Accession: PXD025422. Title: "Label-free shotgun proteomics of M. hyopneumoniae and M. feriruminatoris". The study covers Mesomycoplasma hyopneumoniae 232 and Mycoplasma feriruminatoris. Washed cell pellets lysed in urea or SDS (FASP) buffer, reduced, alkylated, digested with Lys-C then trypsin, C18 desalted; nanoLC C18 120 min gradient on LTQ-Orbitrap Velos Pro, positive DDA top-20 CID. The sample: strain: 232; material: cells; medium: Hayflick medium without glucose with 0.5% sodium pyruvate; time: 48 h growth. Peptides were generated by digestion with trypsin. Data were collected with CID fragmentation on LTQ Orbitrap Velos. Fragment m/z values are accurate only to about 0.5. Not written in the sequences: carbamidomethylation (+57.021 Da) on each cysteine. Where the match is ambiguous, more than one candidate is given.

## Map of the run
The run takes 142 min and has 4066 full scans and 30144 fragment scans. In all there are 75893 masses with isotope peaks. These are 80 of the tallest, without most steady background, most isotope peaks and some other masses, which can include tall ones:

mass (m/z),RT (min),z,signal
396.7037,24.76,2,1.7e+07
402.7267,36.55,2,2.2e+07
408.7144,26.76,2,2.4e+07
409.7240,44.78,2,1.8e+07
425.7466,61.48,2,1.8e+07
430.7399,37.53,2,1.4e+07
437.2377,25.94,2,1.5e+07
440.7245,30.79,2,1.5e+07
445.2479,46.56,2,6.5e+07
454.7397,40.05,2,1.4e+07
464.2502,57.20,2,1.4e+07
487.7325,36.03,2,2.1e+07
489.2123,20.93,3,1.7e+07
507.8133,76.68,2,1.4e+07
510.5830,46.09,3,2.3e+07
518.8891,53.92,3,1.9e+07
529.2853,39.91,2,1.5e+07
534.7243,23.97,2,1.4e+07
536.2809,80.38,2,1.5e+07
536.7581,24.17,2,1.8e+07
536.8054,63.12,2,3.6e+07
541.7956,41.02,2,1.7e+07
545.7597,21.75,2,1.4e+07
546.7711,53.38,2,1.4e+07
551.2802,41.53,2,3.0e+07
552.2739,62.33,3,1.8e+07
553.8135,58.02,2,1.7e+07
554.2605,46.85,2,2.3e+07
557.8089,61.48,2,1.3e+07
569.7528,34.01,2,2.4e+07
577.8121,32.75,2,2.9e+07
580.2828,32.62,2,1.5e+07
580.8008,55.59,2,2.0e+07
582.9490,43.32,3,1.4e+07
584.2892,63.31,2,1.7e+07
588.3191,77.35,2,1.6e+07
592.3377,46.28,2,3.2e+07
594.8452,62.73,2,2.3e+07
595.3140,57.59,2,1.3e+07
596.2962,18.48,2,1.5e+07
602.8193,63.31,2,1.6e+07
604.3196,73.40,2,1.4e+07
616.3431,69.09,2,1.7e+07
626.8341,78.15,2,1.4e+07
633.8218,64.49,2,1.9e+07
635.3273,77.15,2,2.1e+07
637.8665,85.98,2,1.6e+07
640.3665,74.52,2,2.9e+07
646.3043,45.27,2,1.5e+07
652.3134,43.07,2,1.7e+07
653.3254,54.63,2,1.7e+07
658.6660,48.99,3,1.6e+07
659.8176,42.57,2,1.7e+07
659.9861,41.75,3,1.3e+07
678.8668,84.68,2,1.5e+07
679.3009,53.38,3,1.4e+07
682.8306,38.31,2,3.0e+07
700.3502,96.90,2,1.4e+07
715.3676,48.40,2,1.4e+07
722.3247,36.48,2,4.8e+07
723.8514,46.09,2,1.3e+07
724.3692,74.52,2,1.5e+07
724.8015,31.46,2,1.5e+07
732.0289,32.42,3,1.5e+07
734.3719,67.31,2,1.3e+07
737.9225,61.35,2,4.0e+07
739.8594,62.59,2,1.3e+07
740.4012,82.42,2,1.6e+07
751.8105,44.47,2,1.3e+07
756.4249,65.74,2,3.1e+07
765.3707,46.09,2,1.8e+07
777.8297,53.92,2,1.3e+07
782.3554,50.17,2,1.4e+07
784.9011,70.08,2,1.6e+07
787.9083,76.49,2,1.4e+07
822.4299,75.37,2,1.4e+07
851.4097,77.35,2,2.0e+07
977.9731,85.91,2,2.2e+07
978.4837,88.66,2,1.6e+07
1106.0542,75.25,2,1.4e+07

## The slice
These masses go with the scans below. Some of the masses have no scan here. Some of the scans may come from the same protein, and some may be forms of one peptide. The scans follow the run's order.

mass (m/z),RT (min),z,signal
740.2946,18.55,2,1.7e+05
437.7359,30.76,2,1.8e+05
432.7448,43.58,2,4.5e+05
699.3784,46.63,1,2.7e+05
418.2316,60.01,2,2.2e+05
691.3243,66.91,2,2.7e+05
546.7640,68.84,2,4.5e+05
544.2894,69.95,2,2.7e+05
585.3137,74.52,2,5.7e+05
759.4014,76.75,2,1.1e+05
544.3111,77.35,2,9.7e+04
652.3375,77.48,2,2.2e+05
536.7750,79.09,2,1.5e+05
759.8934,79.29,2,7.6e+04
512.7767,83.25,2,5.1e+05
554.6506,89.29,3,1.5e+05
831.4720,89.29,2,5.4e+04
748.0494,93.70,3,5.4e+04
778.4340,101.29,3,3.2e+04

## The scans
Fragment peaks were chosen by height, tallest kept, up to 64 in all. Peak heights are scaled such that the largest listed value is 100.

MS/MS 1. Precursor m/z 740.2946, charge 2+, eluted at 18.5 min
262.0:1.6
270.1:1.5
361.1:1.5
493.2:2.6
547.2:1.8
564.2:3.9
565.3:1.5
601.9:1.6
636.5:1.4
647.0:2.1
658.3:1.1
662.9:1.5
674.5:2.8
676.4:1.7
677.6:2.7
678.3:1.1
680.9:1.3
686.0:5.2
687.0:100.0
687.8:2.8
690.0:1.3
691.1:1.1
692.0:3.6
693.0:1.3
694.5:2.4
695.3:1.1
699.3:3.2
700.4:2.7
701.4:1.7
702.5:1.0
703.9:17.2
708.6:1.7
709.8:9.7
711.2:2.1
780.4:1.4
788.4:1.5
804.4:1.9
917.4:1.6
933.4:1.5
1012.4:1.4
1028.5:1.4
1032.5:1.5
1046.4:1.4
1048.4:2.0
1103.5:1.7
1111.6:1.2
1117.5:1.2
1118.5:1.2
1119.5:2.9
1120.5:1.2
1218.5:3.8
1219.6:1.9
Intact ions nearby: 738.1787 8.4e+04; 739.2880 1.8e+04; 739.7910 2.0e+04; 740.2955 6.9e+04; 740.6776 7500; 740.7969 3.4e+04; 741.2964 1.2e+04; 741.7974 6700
Fragment ions: none made
Sequences that fit: no reliable match

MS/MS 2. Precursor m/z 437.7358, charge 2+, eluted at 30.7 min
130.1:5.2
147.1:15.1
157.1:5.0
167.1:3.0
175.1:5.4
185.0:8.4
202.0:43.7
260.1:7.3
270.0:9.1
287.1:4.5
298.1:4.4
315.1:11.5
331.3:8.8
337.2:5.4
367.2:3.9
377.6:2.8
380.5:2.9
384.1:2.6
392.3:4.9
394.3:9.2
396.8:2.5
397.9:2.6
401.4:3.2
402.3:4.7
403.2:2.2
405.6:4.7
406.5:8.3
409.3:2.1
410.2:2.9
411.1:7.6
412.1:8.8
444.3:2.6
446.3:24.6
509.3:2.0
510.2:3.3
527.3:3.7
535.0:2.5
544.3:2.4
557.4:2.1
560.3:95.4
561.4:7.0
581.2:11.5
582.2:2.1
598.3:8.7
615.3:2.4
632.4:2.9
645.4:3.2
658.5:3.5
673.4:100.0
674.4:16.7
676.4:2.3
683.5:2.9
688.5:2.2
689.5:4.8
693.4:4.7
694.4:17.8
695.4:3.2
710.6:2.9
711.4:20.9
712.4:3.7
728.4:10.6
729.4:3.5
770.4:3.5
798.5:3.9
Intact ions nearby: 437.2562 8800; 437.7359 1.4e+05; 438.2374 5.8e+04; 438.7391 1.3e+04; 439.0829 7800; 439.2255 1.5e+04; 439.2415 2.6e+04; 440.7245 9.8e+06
Fragment ions: y1 +K at 147.1 | y2 +I at 260.1 | y3 +A at 331.3 | y4 +D at 446.3 | y5 +N at 560.3 | y6 +I at 673.4 | y7^2 +N at 394.3 | b2 +SN at 202.0 | b3 +I at 315.1 | b5 +ND at 544.3 | b6 +A at 615.3 | b7 +I at 728.4 | y1-NH3 at 130.1 | y7-NH3 at 770.4 | b2-NH3 at 185.0 | b3-NH3 at 298.1 | b4-H2O at 411.1 | b6-NH3 at 598.3 | b7-NH3 at 711.4 | a3 at 287.1 | y5 M+1 at 561.4 | y6 M+1 at 674.4 | b7-NH3 M+1 at 712.4 | b7 M+1 at 729.4
Sequences that fit:
1. SNINDAIK - 99%

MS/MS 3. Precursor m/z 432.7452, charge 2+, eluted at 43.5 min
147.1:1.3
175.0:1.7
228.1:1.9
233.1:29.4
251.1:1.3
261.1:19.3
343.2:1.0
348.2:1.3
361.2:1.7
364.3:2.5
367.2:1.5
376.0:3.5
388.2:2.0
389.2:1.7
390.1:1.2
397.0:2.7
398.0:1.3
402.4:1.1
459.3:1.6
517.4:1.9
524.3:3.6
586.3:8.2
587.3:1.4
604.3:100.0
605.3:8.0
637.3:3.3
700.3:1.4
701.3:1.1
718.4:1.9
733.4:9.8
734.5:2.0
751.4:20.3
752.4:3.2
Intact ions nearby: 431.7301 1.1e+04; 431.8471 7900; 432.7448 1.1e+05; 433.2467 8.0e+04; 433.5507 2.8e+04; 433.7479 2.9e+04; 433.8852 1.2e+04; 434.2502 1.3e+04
Fragment ions: y3 +IQK at 388.2 | y5 +SE at 604.3 | y6 +F at 751.4 | b2 +IF at 261.1 | b6 at 718.4 | y5-H2O at 586.3 | y6-H2O at 733.4 | a2 at 233.1 | y5 M+1 at 605.3 | y6 M+1 at 752.4
Sequences that fit:
1. IFSEIQK - 95%

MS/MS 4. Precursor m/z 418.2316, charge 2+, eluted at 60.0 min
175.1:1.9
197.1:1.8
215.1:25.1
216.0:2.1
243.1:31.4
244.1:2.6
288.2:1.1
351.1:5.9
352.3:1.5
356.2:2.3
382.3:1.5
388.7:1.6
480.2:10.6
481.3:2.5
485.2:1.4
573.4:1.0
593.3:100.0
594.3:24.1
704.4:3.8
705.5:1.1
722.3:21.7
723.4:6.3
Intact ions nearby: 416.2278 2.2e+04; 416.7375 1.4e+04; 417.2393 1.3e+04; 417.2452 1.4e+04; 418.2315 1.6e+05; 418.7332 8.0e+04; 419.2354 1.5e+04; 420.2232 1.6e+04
Fragment ions: y3 +GFK at 351.1 | y4 +E at 480.2 | y5 +I at 593.3 | y6 +E at 722.3 | b2 +IE at 243.1 | b3 +I at 356.2 | b4 +E at 485.2 | y6-H2O at 704.4 | a2 at 215.1 | y3 M+1 at 352.3 | y4 M+1 at 481.3 | y5 M+1 at 594.3 | y6-H2O M+1 at 705.5 | y6 M+1 at 723.4
Sequences that fit:
1. IEIEGFK - 99%

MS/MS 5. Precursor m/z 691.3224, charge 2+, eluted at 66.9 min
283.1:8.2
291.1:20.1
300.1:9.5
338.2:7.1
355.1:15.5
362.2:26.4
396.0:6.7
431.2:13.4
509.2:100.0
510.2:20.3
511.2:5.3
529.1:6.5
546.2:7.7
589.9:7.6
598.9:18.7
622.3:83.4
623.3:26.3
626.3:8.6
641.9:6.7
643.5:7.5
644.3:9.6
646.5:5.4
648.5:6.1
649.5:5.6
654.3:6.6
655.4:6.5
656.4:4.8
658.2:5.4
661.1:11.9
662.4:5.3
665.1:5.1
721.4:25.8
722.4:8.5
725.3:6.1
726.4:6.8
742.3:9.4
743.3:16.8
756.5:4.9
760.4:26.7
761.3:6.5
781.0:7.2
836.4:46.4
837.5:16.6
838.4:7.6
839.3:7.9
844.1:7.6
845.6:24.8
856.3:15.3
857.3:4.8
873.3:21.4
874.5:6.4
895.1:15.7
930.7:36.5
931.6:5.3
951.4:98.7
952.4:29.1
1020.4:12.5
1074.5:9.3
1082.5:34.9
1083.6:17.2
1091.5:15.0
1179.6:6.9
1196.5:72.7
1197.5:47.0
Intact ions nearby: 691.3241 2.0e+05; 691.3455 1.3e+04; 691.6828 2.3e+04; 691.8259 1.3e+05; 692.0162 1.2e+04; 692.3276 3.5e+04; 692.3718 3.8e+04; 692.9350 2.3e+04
Fragment ions: y3 +GSK at 291.1 | y4 +A at 362.2 | y5 +F at 509.2 | y6 +I at 622.3 | y7 +V at 721.4 | y8 +D at 836.4 | y9 +D at 951.4 | y10 +M at 1082.5 | y11 +N at 1196.5 | y11^2 at 598.9 | b3 +GQN at 300.1 | b4 +M at 431.2 | b5 +D at 546.2 | b6 +D at 661.1 | b8 +VI at 873.3 | b9 +F at 1020.4 | b10 +A at 1091.5 | y11-NH3 at 1179.6 | b3-NH3 at 283.1 | b5-NH3 at 529.1 | b7-NH3 at 743.3 | b8-NH3 at 856.3 | b10-NH3 at 1074.5 | y5 M+1 at 510.2 | y6 M+1 at 623.3 | y7 M+1 at 722.4 | y8 M+1 at 837.5 | b8-NH3 M+1 at 857.3 | b8 M+1 at 874.5 | y9 M+1 at 952.4 | y10 M+1 at 1083.6 | y11 M+1 at 1197.5
Sequences that fit:
1. GQNMDDVIFAGSK - 99%

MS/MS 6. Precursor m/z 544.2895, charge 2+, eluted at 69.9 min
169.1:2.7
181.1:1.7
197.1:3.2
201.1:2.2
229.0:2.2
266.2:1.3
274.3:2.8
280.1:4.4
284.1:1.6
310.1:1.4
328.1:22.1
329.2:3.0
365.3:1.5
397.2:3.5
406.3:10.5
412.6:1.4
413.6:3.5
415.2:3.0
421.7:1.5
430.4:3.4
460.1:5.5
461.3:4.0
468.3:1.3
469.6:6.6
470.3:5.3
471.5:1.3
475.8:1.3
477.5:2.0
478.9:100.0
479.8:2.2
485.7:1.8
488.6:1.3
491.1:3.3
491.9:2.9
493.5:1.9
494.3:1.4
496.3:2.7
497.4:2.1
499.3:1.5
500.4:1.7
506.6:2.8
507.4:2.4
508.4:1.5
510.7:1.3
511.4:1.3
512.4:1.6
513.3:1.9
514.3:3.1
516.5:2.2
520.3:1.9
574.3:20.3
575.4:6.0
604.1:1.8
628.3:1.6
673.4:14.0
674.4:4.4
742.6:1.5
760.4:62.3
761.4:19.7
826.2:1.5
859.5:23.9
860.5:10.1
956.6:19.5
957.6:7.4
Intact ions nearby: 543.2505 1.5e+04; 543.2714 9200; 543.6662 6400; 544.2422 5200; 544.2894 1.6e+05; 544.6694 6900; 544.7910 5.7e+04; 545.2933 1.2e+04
Fragment ions: y2 +VR at 274.3 | y4 +NW at 574.3 | y5 +V at 673.4 | y6 +S at 760.4 | y7 +V at 859.5 | y7^2 at 430.4 | y8 +P at 956.6 | y8^2 at 478.9 | b2 +MP at 229.0 | b3 +V at 328.1 | b4 +S at 415.2 | b5 +V at 514.3 | b4-H2O at 397.2 | b5-H2O at 496.3 | a2 at 201.1 | y4 M+1 at 575.4 | y5 M+1 at 674.4 | y6 M+1 at 761.4 | y7 M+1 at 860.5 | y8 M+1 at 957.6
Sequences that fit:
1. MPVSVNWVR - 99%

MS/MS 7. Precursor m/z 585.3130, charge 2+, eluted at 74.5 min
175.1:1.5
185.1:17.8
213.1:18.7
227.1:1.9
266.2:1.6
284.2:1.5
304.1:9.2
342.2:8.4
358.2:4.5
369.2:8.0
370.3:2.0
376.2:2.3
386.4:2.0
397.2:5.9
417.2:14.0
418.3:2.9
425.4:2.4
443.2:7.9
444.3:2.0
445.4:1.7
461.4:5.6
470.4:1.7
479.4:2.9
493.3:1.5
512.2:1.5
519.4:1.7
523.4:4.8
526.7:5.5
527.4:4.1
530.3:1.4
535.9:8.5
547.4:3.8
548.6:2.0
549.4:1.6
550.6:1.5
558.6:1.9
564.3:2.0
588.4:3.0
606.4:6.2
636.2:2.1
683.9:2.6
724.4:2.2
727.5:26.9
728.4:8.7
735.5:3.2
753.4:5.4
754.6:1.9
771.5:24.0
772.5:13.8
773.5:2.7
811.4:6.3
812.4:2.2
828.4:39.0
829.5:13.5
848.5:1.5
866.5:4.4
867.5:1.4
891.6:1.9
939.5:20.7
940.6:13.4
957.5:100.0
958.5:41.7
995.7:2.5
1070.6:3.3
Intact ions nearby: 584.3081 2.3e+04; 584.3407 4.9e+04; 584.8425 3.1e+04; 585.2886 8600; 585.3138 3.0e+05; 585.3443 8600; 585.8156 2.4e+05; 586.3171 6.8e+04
Fragment ions: y1 +R at 175.1 | y2 +E at 304.1 | y3 +L at 417.2 | y5 +YF at 727.5 | y6 +T at 828.4 | y7 +E at 957.5 | y7^2 at 479.4 | y8 +I at 1070.6 | y8^2 at 535.9 | b2 +VI at 213.1 | b3 +E at 342.2 | b4 +T at 443.2 | b5 +Y at 606.4 | b6 +F at 753.4 | b7 +L at 866.5 | b8 +E at 995.7 | y4-NH3 at 547.4 | y6-NH3 at 811.4 | y7-H2O at 939.5 | b4-H2O at 425.4 | b5-H2O at 588.4 | b6-H2O at 735.5 | a2 at 185.1 | y3 M+1 at 418.3 | b4 M+1 at 444.3 | y5 M+1 at 728.4 | b6 M+1 at 754.6 | y6-NH3 M+1 at 812.4 | y6 M+1 at 829.5 | b7 M+1 at 867.5 | y7-H2O M+1 at 940.6 | y7 M+1 at 958.5
Sequences that fit:
1. VIETYFLER - 99%

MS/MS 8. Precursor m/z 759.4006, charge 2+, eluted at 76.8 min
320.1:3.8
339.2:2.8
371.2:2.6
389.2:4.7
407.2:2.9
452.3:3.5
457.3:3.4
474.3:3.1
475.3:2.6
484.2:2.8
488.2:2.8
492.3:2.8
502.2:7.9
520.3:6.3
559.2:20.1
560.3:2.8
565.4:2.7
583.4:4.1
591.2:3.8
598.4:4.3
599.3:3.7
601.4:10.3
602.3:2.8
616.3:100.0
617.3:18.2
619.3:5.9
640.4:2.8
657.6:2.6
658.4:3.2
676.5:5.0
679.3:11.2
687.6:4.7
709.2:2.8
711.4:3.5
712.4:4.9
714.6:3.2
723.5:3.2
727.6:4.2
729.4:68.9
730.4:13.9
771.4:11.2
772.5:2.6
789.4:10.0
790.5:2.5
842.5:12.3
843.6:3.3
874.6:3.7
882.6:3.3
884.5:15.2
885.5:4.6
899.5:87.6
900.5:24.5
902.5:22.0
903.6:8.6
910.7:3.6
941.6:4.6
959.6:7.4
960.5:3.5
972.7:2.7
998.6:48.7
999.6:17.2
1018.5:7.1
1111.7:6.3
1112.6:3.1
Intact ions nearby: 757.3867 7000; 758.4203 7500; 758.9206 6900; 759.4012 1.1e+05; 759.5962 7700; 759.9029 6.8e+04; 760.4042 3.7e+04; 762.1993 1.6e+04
Fragment ions: y6 at 559.2 | y7 +G at 616.3 | y8 +I at 729.4 | y9 +I at 842.5 | y10 +G at 899.5 | y11 +V at 998.6 | y12 +I at 1111.7 | b3 +FDG at 320.1 | b4 +S at 407.2 | b5 +I at 520.3 | b6 +V at 619.3 | b7 +G at 676.5 | b8 +I at 789.4 | b9 +I at 902.5 | b10 +G at 959.6 | y8-H2O at 711.4 | y8-NH3 at 712.4 | b4-H2O at 389.2 | b5-H2O at 502.2 | b6-H2O at 601.4 | b7-H2O at 658.4 | b8-H2O at 771.4 | b9-H2O at 884.5 | b10-H2O at 941.6 | a5 at 492.3 | y6 M+1 at 560.3 | b6-H2O M+1 at 602.3 | y7 M+1 at 617.3 | y8 M+1 at 730.4 | b8-H2O M+1 at 772.5 | b8 M+1 at 790.5 | y9 M+1 at 843.6 | b9-H2O M+1 at 885.5 | y10 M+1 at 900.5 | b9 M+1 at 903.6 | b10 M+1 at 960.5 | y11 M+1 at 999.6 | y12 M+1 at 1112.6
Sequences that fit:
1. FDGSIVGIIGPNGSGK - 99%

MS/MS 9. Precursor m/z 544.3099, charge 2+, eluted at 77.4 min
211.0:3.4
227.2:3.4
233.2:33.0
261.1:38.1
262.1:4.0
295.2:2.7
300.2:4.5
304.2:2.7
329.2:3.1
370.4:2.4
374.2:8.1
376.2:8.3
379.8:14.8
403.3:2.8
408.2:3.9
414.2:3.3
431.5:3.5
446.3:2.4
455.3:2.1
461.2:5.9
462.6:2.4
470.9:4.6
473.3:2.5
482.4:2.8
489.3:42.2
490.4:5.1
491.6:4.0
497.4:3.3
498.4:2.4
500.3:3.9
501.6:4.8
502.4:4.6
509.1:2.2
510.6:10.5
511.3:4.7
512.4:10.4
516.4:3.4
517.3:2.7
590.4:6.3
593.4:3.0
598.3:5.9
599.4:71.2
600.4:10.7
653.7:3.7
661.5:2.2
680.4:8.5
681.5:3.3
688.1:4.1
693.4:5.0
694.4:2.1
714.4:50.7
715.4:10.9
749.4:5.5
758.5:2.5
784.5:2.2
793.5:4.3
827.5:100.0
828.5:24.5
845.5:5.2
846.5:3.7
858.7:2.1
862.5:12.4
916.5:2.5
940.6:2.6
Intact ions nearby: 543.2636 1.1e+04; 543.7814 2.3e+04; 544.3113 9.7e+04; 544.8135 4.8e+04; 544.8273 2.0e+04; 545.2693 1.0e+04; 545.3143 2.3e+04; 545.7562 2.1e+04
Fragment ions: y2 +ER at 304.2 | y3 +V at 403.3 | y5 +PV at 599.4 | y6 +D at 714.4 | y7 +L at 827.5 | y8 +L at 940.6 | b2 +FL at 261.1 | b3 +L at 374.2 | b4 +D at 489.3 | b7 +PVV at 784.5 | a2 at 233.2 | a4 at 461.2 | b4 M+1 at 490.4 | y5 M+1 at 600.4 | y6 M+1 at 715.4 | y7 M+1 at 828.5
Sequences that fit:
1. FLLDPVVER - 99%

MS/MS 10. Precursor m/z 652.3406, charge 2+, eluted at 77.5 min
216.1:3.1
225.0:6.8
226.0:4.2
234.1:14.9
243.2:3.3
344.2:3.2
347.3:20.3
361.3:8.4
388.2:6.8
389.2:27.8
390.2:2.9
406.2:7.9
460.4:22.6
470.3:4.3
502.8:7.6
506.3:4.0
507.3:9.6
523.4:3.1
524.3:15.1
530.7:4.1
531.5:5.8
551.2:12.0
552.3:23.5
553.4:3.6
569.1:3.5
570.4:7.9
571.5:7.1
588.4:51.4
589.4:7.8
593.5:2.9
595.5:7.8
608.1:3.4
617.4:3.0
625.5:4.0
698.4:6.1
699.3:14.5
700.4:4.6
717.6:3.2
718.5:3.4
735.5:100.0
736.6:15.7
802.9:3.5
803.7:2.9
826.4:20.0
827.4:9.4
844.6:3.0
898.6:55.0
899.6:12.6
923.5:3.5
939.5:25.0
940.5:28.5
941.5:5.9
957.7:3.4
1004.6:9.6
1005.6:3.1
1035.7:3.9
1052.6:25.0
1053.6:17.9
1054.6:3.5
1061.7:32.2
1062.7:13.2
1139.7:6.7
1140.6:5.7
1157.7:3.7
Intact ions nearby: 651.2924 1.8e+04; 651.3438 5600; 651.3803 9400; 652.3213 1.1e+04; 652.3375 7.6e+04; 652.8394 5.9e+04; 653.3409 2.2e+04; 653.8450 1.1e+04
Fragment ions: y2 +SK at 234.1 | y3 +I at 347.3 | y4 +I at 460.4 | y5 +Q at 588.4 | y6 +F at 735.5 | y7 +Y at 898.6 | y8 +Y at 1061.7 | y8^2 at 531.5 | b2 +QN at 243.2 | b3 +Y at 406.2 | y2-H2O at 216.1 | y5-H2O at 570.4 | y6-NH3 at 718.5 | b3-H2O at 388.2 | b3-NH3 at 389.2 | b4-H2O at 551.2 | b4-NH3 at 552.3 | b5-H2O at 698.4 | b5-NH3 at 699.3 | b6-H2O at 826.4 | b7-H2O at 939.5 | b7-NH3 at 940.5 | b8-H2O at 1052.6 | b9-H2O at 1139.7 | b3-NH3 M+1 at 390.2 | b4-NH3 M+1 at 553.4 | y5 M+1 at 589.4 | b5-NH3 M+1 at 700.4 | y6 M+1 at 736.6 | y7 M+1 at 899.6 | b7-NH3 M+1 at 941.5 | y8 M+1 at 1062.7
Sequences that fit:
1. QNYYFQIISK - 99%

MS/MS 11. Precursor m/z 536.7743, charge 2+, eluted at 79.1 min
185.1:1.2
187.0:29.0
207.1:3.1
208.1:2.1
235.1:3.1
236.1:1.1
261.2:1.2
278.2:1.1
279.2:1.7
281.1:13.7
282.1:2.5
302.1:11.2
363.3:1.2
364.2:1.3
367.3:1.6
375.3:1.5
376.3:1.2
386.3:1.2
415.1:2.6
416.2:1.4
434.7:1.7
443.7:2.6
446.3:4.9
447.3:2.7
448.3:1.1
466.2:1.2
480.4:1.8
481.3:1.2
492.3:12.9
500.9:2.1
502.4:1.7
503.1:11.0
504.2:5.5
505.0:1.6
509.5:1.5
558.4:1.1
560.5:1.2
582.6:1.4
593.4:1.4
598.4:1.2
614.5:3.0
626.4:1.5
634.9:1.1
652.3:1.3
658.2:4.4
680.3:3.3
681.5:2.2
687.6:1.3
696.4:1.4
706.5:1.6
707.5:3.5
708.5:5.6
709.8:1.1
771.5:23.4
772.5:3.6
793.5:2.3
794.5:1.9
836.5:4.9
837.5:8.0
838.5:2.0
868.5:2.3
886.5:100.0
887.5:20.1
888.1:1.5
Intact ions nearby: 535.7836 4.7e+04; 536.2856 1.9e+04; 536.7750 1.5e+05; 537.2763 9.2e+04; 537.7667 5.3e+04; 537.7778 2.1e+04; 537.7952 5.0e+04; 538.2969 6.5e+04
Fragment ions: none made
Sequences that fit: no confident match

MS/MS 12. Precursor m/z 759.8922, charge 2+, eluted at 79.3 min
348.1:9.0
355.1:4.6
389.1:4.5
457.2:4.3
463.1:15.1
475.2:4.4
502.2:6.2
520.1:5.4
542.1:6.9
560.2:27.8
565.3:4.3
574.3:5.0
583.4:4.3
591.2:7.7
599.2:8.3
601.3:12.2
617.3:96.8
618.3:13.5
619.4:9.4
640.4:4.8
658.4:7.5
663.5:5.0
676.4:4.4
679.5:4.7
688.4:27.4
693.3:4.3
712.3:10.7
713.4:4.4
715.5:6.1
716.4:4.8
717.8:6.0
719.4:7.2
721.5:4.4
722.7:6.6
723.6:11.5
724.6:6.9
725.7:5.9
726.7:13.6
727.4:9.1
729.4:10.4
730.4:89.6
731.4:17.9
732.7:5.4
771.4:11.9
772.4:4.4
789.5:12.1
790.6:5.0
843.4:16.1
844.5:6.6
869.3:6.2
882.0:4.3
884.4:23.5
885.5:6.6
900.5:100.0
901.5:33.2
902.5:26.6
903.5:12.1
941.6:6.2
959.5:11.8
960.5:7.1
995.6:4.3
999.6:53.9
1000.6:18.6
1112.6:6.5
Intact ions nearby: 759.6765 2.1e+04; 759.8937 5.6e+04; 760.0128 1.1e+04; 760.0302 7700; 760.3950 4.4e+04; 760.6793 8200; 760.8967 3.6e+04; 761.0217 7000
Relative to scan 8, the neutral mass is about 0.98 Da heavier. Shared peaks include that scan's b7, b8 and b10.
Fragment ions: y4 at 348.1 | y5 +N[Deamidated] at 463.1 | y6 +P at 560.2 | y7 +G at 617.3 | y8 +I at 730.4 | y9 +I at 843.4 | y10 +G at 900.5 | y11 +V at 999.6 | y12 +I at 1112.6 | b7 at 676.4 | b8 +I at 789.5 | b10 +IG at 959.5 | y7-H2O at 599.2 | y8-H2O at 712.3 | b4-H2O at 389.1 | b5-H2O at 502.2 | b6-H2O at 601.3 | b7-H2O at 658.4 | b8-H2O at 771.4 | b9-H2O at 884.4 | b10-H2O at 941.6 | y7 M+1 at 618.3 | y8 M+1 at 731.4 | b8-H2O M+1 at 772.4 | b8 M+1 at 790.6 | y9 M+1 at 844.5 | b9-H2O M+1 at 885.5 | y10 M+1 at 901.5 | b10 M+1 at 960.5 | y11 M+1 at 1000.6
Sequences that fit:
1. FDGSIVGIIGPN[Deamidated]GSGK - 95%

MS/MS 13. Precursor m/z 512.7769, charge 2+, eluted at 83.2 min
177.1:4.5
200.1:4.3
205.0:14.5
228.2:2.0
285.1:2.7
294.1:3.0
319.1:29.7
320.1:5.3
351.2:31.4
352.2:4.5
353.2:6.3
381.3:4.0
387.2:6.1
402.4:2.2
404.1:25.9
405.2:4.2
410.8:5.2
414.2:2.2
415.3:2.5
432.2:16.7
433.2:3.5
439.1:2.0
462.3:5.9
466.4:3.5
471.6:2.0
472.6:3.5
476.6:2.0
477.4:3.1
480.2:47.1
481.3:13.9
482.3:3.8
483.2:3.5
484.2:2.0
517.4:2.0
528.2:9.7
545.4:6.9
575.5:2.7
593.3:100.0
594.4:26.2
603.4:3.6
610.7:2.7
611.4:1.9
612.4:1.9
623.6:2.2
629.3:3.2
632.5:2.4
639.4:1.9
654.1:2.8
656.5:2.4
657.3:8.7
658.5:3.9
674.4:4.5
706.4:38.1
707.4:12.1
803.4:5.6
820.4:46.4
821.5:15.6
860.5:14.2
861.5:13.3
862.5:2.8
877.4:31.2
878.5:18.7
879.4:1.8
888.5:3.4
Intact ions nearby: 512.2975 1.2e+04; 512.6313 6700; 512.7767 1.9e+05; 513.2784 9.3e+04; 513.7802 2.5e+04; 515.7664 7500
Fragment ions: y2 +FK at 294.1 | y3 +G at 351.2 | y4 +E at 480.2 | y5 +L at 593.3 | y6 +L at 706.4 | y7 +N at 820.4 | y7^2 at 410.8 | y8 +G at 877.4 | b2 +FG at 205.0 | b3 +N at 319.1 | b4 +L at 432.2 | b5 +L at 545.4 | b6 +E at 674.4 | y4-H2O at 462.3 | y7-NH3 at 803.4 | b4-H2O at 414.2 | b4-NH3 at 415.3 | b5-NH3 at 528.2 | b6-NH3 at 657.3 | a2 at 177.1 | b8-H2O or y8-NH3 at 860.5 | y3 M+1 at 352.2 | b4 M+1 at 433.2 | y4 M+1 at 481.3 | y5 M+1 at 594.4 | b6-NH3 M+1 at 658.5 | y6 M+1 at 707.4 | y7 M+1 at 821.5
Sequences that fit:
1. FGNLLEGFK - 99%

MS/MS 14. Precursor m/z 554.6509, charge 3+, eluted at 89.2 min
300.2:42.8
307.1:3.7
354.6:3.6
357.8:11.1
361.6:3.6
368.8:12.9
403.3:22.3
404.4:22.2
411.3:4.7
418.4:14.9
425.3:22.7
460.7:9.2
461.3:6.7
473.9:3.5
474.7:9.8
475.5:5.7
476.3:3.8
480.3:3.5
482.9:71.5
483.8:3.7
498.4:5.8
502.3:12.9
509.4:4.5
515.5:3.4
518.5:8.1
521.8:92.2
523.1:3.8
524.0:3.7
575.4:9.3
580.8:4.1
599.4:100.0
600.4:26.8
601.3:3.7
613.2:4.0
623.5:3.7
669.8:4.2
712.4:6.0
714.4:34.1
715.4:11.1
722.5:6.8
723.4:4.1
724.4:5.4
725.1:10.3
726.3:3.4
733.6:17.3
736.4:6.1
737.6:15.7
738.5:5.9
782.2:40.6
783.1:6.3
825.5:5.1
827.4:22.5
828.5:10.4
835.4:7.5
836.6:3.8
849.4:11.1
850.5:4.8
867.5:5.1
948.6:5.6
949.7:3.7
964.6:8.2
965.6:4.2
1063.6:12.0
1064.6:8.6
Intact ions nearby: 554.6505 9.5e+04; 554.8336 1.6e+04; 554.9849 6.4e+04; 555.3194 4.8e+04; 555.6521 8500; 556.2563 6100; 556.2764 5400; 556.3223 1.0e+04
Relative to scan 9, the neutral mass is about 574.33 Da heavier. Recurring here: that scan's y3, y5, y6 and y7. Moved by the same mass: that scan's b2 to 835.4 (b7 here), b3 to 948.6 (b8 here), b4 to 1063.6 (b9 here).
Fragment ions: y3 +VER at 403.3 | y4 +V at 502.3 | y5 +P at 599.4 | y5^2 at 300.2 | y6 +D at 714.4 | y6^2 at 357.8 | y7 +L at 827.4 | y12^2 at 733.6 | y13^2 +P at 782.2 | y13^3 at 521.8 | b5 at 575.4 | b6 +F at 722.5 | b7 +L at 835.4 | b7^2 at 418.4 | b8 +L at 948.6 | b8^2 at 474.7 | b9 +D at 1063.6 | b10^2 +P at 580.8 | y5 M+1 at 600.4 | y6 M+1 at 715.4 | b6 M+1 at 723.4 | y7 M+1 at 828.5 | b7 M+1 at 836.6 | b8 M+1 at 949.7 | b9 M+1 at 1064.6
Sequences that fit:
1. VPQLHFLLDPVVER - 99%

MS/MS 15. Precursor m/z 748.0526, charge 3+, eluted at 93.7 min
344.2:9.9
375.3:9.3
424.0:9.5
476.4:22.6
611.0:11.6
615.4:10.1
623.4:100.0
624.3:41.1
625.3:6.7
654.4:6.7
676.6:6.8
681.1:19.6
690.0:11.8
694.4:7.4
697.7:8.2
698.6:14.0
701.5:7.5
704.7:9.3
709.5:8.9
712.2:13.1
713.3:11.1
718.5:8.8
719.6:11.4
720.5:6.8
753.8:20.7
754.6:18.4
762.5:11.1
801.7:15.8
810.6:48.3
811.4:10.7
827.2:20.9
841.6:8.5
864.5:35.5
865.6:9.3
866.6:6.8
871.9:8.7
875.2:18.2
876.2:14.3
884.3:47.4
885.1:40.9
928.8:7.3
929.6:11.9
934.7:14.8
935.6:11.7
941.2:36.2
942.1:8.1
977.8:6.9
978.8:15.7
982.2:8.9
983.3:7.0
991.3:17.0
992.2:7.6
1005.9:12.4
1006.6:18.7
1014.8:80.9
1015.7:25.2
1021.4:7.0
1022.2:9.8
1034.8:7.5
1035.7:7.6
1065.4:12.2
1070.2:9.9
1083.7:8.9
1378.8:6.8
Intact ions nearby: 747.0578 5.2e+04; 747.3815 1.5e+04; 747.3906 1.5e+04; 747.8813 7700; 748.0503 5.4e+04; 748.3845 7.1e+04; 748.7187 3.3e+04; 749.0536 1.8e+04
Fragment ions: y3 +ISR at 375.3 | y4 +T at 476.4 | y5 +F at 623.4 | y7 +QI at 864.5 | y12^2 at 712.2 | y13^2 +T at 762.5 | y14^2 +E at 827.2 | y16^2 +LD at 941.2 | y17^2 +F at 1014.8 | y18^2 +T at 1065.4 | b10^2 at 611.0 | b11^2 +S at 654.4 | b12 +A at 1378.8 | b12^2 at 690.0 | b14^2 +QI at 810.6 | b16^2 +FT at 934.7 | b17^2 +I at 991.3 | b18^2 +S at 1034.8 | y6-H2O at 718.5 | b3-H2O at 344.2 | b6-H2O at 701.5 | b12-H2O^2 at 681.1 | b17-H2O^2 at 982.2 | b6 or y6-NH3 at 719.6 | y15^2 or b15^2 at 884.3 | y5 M+1 at 624.3 | y7 M+1 at 865.6
Sequences that fit:
1. LTFLDETREDSAQIFTISR - 99%

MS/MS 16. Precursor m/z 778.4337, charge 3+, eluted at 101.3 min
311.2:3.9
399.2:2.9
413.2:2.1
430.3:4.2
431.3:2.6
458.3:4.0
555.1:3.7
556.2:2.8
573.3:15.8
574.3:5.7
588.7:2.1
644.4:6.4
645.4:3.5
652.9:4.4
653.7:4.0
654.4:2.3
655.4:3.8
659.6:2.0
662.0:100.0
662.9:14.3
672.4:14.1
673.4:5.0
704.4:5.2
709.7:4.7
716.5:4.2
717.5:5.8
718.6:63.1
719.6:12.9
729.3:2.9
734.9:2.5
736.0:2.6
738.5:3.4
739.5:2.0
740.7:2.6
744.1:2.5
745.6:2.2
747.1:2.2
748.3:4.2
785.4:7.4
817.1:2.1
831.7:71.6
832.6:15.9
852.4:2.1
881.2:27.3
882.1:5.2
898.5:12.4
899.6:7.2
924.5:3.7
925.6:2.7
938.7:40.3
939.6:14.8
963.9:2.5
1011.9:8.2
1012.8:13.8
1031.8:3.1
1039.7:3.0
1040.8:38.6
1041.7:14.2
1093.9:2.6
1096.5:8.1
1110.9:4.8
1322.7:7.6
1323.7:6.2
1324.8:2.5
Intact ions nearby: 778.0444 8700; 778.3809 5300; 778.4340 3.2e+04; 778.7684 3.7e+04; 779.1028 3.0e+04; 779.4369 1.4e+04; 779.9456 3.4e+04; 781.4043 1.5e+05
Fragment ions: none made
Sequences that fit: unknown

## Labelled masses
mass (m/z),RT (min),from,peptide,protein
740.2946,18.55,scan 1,not assigned,-
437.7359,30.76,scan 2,SNINDAIK,p115
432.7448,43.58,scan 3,IFSEIQK,rbfA
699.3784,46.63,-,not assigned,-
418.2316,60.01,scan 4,IEIEGFK,p115
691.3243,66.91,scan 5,GQNMDDVIFAGSK,p115
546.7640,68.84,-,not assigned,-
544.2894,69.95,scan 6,MPVSVNWVR,rbfA
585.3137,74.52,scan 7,VIETYFLER,rbfA
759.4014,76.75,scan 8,FDGSIVGIIGPNGSGK,p115
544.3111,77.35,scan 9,FLLDPVVER,rbfA
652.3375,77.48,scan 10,QNYYFQIISK,rbfA
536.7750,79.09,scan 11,not assigned,-
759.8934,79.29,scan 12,FDGSIVGIIGPN[Deamidated]GSGK,p115
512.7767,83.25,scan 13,FGNLLEGFK,rbfA
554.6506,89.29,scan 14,VPQLHFLLDPVVER,rbfA
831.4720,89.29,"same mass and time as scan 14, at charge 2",VPQLHFLLDPVVER,rbfA
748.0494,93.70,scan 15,LTFLDETREDSAQIFTISR,p115
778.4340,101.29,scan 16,not assigned,-

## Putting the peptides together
- Scans 2, 4, 5, 8, 12 and 15: 5 peptides of Chromosome partition protein Smc (p115, Q5ZZM9, Mesomycoplasma hyopneumoniae). These scans cover residues 6-12, 22-45, 58-70 and 82-100 of its 979 residues.
- Scans 3, 6, 7, 9, 10, 13 and 14: 7 peptides of Ribosomal binding factor A (rbfA, Q5ZZV7, Mesomycoplasma hyopneumoniae). These scans cover residues 9-36, 72-94 and 101-107 of its 109 residues.